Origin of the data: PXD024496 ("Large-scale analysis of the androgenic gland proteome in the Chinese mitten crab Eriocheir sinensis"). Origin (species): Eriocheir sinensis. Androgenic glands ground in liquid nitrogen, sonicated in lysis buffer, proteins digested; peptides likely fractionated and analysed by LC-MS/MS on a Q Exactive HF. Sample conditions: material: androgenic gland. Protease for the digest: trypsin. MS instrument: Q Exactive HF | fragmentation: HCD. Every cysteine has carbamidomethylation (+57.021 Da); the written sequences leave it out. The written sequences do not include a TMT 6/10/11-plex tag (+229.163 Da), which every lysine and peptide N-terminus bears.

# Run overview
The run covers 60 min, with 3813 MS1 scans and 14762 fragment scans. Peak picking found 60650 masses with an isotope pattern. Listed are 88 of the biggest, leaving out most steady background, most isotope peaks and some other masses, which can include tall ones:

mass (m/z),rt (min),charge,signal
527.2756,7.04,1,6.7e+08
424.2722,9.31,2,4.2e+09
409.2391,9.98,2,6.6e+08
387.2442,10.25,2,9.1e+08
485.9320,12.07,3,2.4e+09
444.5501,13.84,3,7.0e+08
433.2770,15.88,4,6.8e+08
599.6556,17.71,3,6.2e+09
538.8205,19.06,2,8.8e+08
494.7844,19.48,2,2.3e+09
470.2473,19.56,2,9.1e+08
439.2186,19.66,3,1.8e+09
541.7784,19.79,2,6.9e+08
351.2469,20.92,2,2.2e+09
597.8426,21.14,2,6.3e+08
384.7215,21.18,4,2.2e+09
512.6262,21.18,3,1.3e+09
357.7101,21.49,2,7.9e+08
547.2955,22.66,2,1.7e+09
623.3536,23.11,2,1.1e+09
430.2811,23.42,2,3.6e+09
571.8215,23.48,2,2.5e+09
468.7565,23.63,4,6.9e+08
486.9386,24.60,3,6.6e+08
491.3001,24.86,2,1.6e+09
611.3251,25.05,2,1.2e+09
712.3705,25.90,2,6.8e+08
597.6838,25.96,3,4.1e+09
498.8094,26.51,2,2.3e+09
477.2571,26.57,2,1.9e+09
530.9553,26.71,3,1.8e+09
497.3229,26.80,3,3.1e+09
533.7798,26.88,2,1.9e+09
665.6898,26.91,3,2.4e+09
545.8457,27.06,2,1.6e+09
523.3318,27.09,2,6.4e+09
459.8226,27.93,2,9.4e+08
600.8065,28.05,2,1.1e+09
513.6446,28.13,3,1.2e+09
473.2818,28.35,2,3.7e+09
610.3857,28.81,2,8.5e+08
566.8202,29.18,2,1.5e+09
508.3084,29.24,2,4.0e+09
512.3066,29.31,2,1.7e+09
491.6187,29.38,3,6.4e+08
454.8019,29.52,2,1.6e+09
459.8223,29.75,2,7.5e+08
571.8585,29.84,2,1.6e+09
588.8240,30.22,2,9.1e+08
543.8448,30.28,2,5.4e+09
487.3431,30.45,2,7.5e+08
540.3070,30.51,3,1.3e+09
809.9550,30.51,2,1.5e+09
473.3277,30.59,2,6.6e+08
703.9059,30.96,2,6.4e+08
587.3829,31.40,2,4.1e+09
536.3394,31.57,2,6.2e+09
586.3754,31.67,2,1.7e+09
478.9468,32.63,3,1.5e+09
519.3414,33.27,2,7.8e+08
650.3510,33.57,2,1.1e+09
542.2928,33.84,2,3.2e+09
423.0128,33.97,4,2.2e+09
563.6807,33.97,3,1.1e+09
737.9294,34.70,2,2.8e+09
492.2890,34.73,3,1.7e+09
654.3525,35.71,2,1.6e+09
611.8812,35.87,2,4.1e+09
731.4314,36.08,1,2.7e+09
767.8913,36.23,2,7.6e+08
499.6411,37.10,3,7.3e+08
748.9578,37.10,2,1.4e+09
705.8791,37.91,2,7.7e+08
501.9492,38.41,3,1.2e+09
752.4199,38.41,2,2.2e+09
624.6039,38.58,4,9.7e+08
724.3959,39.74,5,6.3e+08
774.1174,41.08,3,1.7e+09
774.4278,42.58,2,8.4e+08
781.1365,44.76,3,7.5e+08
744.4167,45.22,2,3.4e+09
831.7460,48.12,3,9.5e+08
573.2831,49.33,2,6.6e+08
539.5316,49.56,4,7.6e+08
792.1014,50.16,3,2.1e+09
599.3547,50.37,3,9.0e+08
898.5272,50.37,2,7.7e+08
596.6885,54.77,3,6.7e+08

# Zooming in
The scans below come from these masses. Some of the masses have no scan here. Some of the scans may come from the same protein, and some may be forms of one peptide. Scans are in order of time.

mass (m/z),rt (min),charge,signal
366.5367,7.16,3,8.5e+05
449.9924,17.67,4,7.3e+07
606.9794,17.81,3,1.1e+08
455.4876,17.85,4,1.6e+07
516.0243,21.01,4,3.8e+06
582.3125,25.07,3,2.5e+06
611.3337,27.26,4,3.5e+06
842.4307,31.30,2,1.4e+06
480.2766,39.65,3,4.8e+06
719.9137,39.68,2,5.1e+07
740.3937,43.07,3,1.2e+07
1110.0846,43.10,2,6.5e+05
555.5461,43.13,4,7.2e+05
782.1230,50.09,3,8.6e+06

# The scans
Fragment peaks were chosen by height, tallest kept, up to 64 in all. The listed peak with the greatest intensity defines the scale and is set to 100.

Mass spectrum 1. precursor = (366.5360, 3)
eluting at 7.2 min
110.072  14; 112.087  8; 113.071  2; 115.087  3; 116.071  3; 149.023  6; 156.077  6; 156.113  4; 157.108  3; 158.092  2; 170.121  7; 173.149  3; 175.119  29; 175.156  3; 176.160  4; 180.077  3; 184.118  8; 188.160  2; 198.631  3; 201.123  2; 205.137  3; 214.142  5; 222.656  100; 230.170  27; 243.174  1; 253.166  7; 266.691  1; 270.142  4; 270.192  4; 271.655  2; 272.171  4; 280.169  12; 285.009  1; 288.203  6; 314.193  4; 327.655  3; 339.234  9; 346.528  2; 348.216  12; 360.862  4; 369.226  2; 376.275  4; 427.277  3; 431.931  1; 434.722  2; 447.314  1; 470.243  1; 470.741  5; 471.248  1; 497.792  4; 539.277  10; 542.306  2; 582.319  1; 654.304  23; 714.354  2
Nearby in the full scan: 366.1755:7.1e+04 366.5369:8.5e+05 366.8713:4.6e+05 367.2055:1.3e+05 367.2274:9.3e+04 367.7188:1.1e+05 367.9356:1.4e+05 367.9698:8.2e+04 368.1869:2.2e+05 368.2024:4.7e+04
Proposed sequence: HGDDLRR
Estimated confidence: 80%
Alternative assignments: none of these, probability 20%
Assigned peaks:
- 110.07: H immonium
- 112.09: R-NH3 immonium
- 157.11: y1-H2O
- 158.09: y1-NH3
- 175.12: y1
- 184.12: b1 2+
- 214.14: y3-NH3 2+
- 222.66: y3 2+
- 230.17: tag ion
- 270.14: b3 2+
- 270.19: internal LR
- 271.66: y4-NH3 2+
- 280.17: y4 2+
- 314.19: y2-NH3
- 327.66: b4 2+
- 339.23: a1
- 360.86: parent-NH3 3+
- 427.28: y3-NH3
- 539.28: b3
- 542.31: y4-NH3
- 654.30: b4
- 714.35: y6-NH3

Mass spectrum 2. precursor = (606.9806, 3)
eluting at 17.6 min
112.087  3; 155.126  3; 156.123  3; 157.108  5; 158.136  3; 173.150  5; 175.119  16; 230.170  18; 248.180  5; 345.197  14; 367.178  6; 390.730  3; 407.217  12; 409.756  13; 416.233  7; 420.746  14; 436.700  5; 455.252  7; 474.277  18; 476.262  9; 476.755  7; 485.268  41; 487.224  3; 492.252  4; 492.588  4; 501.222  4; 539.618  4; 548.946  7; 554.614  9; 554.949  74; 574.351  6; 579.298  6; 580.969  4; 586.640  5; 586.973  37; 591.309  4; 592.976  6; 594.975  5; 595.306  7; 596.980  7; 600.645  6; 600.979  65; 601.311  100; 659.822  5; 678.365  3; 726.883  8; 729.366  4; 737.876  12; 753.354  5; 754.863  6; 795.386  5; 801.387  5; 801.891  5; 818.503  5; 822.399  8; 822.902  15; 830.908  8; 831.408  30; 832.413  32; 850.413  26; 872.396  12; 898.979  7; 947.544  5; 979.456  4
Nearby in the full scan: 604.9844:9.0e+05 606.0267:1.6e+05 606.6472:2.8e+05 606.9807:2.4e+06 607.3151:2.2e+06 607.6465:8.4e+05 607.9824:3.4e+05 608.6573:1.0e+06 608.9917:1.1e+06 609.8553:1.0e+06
Proposed sequence: DAYVGDEAQSKR + a sodium ion in place of a proton (+21.982 Da) (site open)
Estimated confidence: 90%
Assigned peaks:
- 112.09: R-NH3 immonium
- 157.11: y1-H2O
- 175.12: y1
- 230.17: tag ion
- 345.20: b1
- 409.76: y5 2+
- 416.23: b2
- 474.28: y6 2+
- 492.25: y11 3+
- 492.59: y11 3+ M+1
- 579.30: b3
- 600.98: parent-H2O 3+
- 601.31: parent-NH3 3+
- 678.37: b4
- 729.37: y11-NH3 2+
- 737.88: y11 2+
- 818.50: y5
- 872.40: b6
- 947.54: y6

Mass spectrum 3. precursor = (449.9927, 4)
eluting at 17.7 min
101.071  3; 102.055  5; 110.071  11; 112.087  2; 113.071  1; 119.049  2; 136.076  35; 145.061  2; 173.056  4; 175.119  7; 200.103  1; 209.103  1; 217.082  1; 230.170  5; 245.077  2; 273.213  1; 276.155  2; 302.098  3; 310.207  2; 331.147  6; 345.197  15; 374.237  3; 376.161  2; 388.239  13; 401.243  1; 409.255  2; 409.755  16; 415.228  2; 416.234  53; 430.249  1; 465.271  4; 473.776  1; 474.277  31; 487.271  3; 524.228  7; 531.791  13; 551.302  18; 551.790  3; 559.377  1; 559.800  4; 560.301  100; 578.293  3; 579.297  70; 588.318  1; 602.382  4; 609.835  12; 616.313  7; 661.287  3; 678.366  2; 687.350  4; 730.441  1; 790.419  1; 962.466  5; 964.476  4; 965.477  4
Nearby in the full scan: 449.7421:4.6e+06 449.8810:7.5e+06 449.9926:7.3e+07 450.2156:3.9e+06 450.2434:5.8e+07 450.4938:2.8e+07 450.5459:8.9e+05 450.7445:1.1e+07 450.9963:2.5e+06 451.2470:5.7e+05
Compared with scan 2, the neutral mass is about 21.98 Da lighter. Shared peaks include scan 2's b1, b2, b3, b4, y1, y5 2+ and y6 2+.
Proposed sequence: DAYVGDEAQSKR
Estimated confidence: 99%
Assigned peaks:
- 101.07: Q immonium
- 102.06: E immonium
- 112.09: R-NH3 immonium
- 136.08: Y immonium
- 145.06: internal GD-CO
- 173.06: internal GD
- 175.12: y1
- 200.10: internal AQ
- 217.08: internal DE-CO
- 230.17: tag ion
- 245.08: internal DE
- 302.10: internal GDE
- 310.21: y3 2+
- 345.20: b1
- 374.24: y4 2+
- 388.24: a2
- 401.24: y5-NH3 2+
- 409.76: y5 2+
- 416.23: b2
- 465.27: y6-H2O 2+
- 474.28: y6 2+
- 531.79: y7 2+
- 551.30: a3
- 551.79: y8-NH3 2+
- 560.30: y8 2+
- 579.30: b3
- 602.38: y3-NH3
- 609.84: y9 2+
- 678.37: b4
- 730.44: y4-NH3

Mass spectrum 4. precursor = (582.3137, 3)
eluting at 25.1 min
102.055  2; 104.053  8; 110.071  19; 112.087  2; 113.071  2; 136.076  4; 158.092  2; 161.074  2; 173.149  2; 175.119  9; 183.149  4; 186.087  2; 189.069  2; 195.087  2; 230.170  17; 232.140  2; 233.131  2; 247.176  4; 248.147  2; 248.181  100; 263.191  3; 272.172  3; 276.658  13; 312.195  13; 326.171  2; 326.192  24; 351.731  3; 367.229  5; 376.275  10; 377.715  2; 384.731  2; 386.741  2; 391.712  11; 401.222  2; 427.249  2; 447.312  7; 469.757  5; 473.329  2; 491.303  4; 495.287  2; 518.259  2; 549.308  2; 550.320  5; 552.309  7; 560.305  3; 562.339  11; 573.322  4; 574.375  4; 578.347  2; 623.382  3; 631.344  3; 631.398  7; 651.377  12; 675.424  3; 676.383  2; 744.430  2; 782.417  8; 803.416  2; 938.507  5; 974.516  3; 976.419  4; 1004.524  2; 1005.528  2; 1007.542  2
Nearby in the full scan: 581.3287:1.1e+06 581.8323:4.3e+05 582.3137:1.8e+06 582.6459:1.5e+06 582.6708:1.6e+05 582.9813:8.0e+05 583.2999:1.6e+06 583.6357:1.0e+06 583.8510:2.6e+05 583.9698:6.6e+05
Proposed sequence: HQGVMVGMGQKD
Estimated confidence: 99%
Assigned peaks:
- 104.05: M immonium
- 110.07: H immonium
- 230.17: tag ion
- 248.15: b2 2+
- 276.66: b3 2+
- 326.19: b4 2+
- 367.23: b1
- 391.71: b5 2+
- 469.76: b7 2+
- 491.30: y2
- 495.29: b2
- 552.31: b3
- 623.38: a4
- 651.38: b4
- 676.38: y4
- 782.42: b5
- 938.51: b7

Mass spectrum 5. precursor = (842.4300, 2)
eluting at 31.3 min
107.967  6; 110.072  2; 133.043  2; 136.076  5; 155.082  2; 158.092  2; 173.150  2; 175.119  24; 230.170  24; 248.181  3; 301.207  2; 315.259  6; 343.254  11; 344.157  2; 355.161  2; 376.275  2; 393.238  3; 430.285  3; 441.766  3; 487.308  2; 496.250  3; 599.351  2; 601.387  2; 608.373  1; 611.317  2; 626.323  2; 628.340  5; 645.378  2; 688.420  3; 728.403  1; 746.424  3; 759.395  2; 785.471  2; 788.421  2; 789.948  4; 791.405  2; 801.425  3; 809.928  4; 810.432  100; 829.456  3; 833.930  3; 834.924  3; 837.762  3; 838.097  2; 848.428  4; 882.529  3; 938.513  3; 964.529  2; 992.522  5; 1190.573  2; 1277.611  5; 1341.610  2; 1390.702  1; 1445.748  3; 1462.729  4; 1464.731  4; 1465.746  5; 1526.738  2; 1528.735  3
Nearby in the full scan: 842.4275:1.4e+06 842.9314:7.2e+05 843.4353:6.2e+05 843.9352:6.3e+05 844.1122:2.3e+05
Proposed sequence: LSGGTTM[+15.9949]YPGIADR
Estimated confidence: 99%
Assigned peaks:
- 136.08: Y immonium
- 158.09: y1-NH3
- 175.12: y1
- 230.17: tag ion
- 315.26: a1
- 343.25: b1
- 344.16: y3-NH3
- 430.29: b2
- 487.31: b3
- 611.32: y6-NH3
- 628.34: y6
- 645.38: b5
- 746.42: b6
- 791.41: y7
- 810.43: parent-CH4SO 2+
- 829.46: b7-CH4SO
- 992.52: b8-CH4SO
- 1190.57: y12-CH4SO
- 1277.61: y13-CH4SO
- 1341.61: y13
- 1445.75: b13-CH4SO

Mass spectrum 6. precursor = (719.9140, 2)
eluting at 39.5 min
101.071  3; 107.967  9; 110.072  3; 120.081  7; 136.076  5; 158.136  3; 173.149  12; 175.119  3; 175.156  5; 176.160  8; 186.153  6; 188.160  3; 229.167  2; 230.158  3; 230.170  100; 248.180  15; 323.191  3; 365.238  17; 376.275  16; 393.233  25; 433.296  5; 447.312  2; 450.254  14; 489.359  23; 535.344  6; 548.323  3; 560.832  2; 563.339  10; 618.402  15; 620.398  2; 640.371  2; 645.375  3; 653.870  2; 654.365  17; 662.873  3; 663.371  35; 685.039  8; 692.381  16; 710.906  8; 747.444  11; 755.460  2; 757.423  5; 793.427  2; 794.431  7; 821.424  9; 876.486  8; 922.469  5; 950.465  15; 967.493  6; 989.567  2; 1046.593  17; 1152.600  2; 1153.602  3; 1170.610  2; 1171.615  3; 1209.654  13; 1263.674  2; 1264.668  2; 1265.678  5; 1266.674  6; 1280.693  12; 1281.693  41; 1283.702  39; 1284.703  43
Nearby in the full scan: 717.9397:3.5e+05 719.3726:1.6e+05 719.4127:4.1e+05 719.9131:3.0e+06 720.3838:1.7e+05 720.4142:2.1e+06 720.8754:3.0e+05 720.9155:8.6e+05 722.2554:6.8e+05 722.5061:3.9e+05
Proposed sequence: YGLEEEKL
Estimated confidence: 99%
Assigned peaks:
- 136.08: Y immonium
- 230.17: tag ion
- 365.24: a1
- 393.23: b1
- 450.25: b2
- 489.36: y2
- 535.34: a3
- 563.34: b3
- 618.40: y3
- 654.37: b7 2+
- 692.38: b4
- 710.91: parent-H2O 2+
- 747.44: y4
- 793.43: a5
- 821.42: b5
- 876.49: y5
- 922.47: a6
- 950.47: b6
- 989.57: y6
- 1046.59: y7

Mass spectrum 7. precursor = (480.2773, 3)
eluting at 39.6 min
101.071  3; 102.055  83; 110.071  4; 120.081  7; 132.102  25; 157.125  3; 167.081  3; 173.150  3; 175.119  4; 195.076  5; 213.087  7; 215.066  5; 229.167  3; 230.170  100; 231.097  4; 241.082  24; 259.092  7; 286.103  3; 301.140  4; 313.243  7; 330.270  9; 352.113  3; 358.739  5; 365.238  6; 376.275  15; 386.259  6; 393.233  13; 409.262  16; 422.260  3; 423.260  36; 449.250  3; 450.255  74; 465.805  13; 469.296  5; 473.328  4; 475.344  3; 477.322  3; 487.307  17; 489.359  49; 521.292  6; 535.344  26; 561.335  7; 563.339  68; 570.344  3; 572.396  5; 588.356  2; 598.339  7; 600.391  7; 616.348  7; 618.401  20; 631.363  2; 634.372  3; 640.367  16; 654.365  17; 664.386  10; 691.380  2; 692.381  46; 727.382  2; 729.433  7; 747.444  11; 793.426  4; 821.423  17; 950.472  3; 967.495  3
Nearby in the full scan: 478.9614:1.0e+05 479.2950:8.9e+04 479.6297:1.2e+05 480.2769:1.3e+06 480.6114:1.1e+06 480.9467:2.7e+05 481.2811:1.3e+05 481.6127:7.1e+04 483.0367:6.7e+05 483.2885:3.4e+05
The same neutral mass as scan 6, in a different charge state and at about the same time. Recurring here: that scan's b3, b4, b5, b6, b7 2+, y2, y3 and y4.
Proposed sequence: YGLEEEKL
Estimated confidence: 99%
Assigned peaks:
- 102.06: E immonium
- 132.10: y1
- 230.17: tag ion
- 231.10: internal EE-CO
- 241.08: internal EE-H2O
- 259.09: internal EE
- 365.24: a1
- 393.23: b1
- 422.26: a2
- 450.26: b2
- 469.30: internal EK-H2O
- 487.31: internal EK
- 489.36: y2
- 535.34: a3
- 563.34: b3
- 598.34: internal EEK-H2O
- 600.39: y3-H2O
- 616.35: internal EEK
- 618.40: y3
- 654.37: b7 2+
- 664.39: a4
- 692.38: b4
- 729.43: y4-H2O
- 747.44: y4
- 793.43: a5
- 821.42: b5
- 950.47: b6

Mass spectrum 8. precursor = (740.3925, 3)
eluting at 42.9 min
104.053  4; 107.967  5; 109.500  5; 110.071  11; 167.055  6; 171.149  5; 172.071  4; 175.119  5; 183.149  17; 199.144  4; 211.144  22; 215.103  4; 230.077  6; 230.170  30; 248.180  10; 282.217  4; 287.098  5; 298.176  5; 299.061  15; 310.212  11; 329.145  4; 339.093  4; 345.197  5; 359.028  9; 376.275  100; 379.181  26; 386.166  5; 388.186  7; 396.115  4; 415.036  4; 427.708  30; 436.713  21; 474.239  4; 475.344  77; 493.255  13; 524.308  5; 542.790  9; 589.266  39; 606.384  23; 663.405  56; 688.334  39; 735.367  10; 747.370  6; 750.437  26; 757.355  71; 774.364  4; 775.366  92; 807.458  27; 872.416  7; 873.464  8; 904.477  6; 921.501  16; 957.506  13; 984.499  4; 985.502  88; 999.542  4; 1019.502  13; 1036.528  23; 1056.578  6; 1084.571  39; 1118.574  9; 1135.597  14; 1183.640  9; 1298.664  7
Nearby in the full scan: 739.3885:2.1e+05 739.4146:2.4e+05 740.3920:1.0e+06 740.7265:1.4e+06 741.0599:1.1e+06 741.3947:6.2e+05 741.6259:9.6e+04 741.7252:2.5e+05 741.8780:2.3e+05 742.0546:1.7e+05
Proposed sequence: DEDVSPLVVDNGSGMVK
Estimated confidence: 99%
Assigned peaks:
- 104.05: M immonium
- 171.15: internal VV-CO
- 172.07: internal NG
- 183.15: internal PL-CO
- 199.14: internal VV
- 211.14: internal PL
- 215.10: internal DV
- 230.08: internal DN
- 230.17: tag ion
- 287.10: internal DNG
- 298.18: internal SPL
- 310.21: internal PLV
- 329.15: internal VDN
- 345.20: b1
- 376.28: y1
- 386.17: internal VDNG
- 474.24: b2
- 475.34: y2
- 524.31: internal PLVVD
- 589.27: b3
- 606.38: y3
- 663.41: y4
- 688.33: b4
- 747.37: a5
- 750.44: y5
- 757.36: b5-H2O
- 775.37: b5
- 807.46: y6
- 872.42: b6
- 873.46: y15 2+
- 904.48: y7-NH3
- 921.50: y7
- 957.51: a7
- 985.50: b7
- 1019.50: y8-NH3
- 1036.53: y8
- 1056.58: a8
- 1084.57: b8
- 1118.57: y9-NH3
- 1135.60: y9
- 1183.64: b9
- 1298.66: b10

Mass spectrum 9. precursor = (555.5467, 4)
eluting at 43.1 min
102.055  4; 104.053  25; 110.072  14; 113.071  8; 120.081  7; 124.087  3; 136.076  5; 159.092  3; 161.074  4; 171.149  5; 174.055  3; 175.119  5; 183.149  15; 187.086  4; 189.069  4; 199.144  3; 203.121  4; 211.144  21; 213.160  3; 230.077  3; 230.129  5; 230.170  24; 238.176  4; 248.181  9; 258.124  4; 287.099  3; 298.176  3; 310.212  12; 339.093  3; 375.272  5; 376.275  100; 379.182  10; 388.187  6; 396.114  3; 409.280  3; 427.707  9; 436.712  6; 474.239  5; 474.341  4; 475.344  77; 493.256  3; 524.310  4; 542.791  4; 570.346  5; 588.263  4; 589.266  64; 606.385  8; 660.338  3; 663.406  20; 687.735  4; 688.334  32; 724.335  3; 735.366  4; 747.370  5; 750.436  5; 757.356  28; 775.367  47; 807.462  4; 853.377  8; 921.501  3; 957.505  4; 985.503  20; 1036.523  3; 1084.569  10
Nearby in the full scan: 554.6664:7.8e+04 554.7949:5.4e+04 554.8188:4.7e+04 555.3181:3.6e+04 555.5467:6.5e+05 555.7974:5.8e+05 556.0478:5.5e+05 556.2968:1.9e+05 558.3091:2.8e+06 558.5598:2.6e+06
The same neutral mass as scan 8, in a different charge state and at about the same time. Recurring here: scan 8's y1, y2, y3, y4, y5, y6, y7 and y8.
Proposed sequence: DEDVSPLVVDNGSGMVK
Estimated confidence: 99%
Assigned peaks:
- 102.06: E immonium
- 104.05: M immonium
- 161.07: internal GM-CO
- 171.15: internal VV-CO
- 183.15: internal PL-CO
- 189.07: internal GM
- 199.14: internal VV
- 211.14: internal PL
- 213.16: internal LV
- 230.08: internal DN
- 230.17: tag ion
- 238.18: y2 2+
- 287.10: internal DNG
- 298.18: internal SPL
- 310.21: internal PLV
- 376.28: y1
- 409.28: internal PLVV
- 474.24: b2
- 475.34: y2
- 524.31: internal PLVVD
- 589.27: b3
- 606.39: y3
- 660.34: a4
- 663.41: y4
- 688.33: b4
- 747.37: a5
- 750.44: y5
- 757.36: b5-H2O
- 775.37: b5
- 807.46: y6
- 921.50: y7
- 957.51: a7
- 985.50: b7
- 1036.52: y8
- 1084.57: b8

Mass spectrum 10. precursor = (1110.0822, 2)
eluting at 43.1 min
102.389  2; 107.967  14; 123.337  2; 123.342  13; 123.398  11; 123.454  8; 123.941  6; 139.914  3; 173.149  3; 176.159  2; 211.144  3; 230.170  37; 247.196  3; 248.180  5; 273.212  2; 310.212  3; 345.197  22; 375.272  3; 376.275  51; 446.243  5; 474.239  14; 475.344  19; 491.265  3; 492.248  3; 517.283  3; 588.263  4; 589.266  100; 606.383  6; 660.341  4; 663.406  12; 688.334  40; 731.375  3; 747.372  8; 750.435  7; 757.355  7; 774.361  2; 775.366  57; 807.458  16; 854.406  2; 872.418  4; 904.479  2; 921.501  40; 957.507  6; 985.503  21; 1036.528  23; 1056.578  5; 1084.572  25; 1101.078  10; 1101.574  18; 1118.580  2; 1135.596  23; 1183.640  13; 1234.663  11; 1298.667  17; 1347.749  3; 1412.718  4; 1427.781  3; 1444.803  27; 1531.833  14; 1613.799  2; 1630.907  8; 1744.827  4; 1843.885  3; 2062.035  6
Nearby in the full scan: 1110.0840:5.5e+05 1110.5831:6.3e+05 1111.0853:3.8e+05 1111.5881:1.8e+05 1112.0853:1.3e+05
The same neutral mass as scan 8, at another charge and at about the same time. Recurring here: that scan's y2, y3, y4, y5, y6, y7, y8 and y9.
Proposed sequence: DEDVSPLVVDNGSGMVK
Estimated confidence: 99%
Assigned peaks:
- 211.14: internal PL
- 230.17: tag ion
- 310.21: internal PLV
- 345.20: b1
- 376.28: y1
- 446.24: a2
- 474.24: b2
- 475.34: y2
- 589.27: b3
- 606.38: y3
- 660.34: a4
- 663.41: y4
- 688.33: b4
- 747.37: a5
- 750.44: y5
- 757.36: b5-H2O
- 775.37: b5
- 807.46: y6
- 854.41: b6-H2O
- 872.42: b6
- 904.48: y7-NH3
- 921.50: y7
- 957.51: a7
- 985.50: b7
- 1036.53: y8
- 1056.58: a8
- 1084.57: b8
- 1101.08: parent-H2O 2+
- 1101.57: parent-NH3 2+
- 1118.58: y9-NH3
- 1135.60: y9
- 1183.64: b9
- 1234.66: y10
- 1298.67: b10
- 1347.75: y11
- 1412.72: b11
- 1427.78: y12-NH3
- 1444.80: y12
- 1531.83: y13
- 1630.91: y14
- 1744.83: b15
- 1843.89: b16

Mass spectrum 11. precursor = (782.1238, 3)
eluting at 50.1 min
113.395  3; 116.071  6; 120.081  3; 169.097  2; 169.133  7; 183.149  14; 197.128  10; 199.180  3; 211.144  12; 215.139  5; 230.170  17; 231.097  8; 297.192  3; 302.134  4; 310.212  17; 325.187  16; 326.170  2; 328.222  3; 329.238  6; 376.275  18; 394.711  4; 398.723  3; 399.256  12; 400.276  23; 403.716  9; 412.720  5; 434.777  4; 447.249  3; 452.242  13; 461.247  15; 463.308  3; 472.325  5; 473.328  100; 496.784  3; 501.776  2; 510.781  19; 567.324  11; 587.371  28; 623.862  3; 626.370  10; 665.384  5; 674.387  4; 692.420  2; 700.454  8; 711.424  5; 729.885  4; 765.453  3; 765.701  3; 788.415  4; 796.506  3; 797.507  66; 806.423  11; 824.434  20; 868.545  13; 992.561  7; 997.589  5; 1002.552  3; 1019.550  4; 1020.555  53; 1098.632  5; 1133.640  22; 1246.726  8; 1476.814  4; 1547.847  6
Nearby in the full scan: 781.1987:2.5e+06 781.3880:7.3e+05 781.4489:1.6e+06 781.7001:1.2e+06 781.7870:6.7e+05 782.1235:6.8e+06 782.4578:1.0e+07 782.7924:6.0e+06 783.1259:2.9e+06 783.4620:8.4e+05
Proposed sequence: VAPEE[-18.0106]SPVLLTEAPLNPK
Estimated confidence: 70%
Alternative assignments: VAPEES[-18.0106]PVLLTEAPLNPK, probability 15%
Same sequence; the site is what is uncertain.
Assigned peaks, taking the likeliest candidate:
- 169.10: internal AP
- 169.13: internal PV-CO
- 183.15: internal PL-CO
- 197.13: internal PV
- 211.14: internal PL
- 215.14: internal LT
- 230.17: tag ion
- 231.10: internal TE
- 302.13: internal TEA
- 310.21: internal PVL
- 325.19: internal PLN
- 328.22: internal LLT
- 329.24: b1
- 376.28: y1
- 399.26: y5 2+
- 400.28: b2
- 434.78: y6 2+
- 473.33: y2
- 587.37: y3
- 626.37: b4
- 700.45: y4
- 797.51: y5
- 806.42: b6-H2O
- 824.43: b6
- 868.55: y6
- 992.56: a8
- 997.59: y7
- 1002.55: b8-H2O
- 1020.56: b8
- 1098.63: y8
- 1133.64: b9
- 1246.73: b10
- 1476.81: b12
- 1547.85: b13

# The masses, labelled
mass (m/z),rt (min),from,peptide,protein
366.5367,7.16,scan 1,HGDDLRR (uncertain),-
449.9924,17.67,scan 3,DAYVGDEAQSKR,ActSK1
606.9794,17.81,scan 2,"DAYVGDEAQSKR, carrying a sodium ion in place of a proton (+21.982 Da) at an undetermined site",ActSK1
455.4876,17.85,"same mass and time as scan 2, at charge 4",DAYVGDEAQSKR with a sodium ion in place of a proton (+21.982 Da) (unlocalised),ActSK1
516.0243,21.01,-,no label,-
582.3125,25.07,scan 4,HQGVMVGMGQKD,ActSK1
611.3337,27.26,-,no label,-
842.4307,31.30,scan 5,LSGGTTM[+15.9949]YPGIADR,a variant or close relative of ActSK1
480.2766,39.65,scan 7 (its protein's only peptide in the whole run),YGLEEEKL,TCTP (rests on one peptide)
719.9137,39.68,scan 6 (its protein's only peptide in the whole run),YGLEEEKL,TCTP (rests on one peptide)
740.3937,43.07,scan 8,DEDVSPLVVDNGSGMVK,ActSK1
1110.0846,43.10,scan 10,DEDVSPLVVDNGSGMVK,ActSK1
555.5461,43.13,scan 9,DEDVSPLVVDNGSGMVK,ActSK1
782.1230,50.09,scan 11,VAPEE[-18.0106]SPVLLTEAPLNPK (site uncertain),ActSK1

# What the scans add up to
- Scans 2, 3, 4, 5, 8, 9, 10 and 11: 5 peptides of Skeletal muscle actin 1 (ActSK1, A0A0B5J9E4, Eriocheir sinensis) or of its close relatives.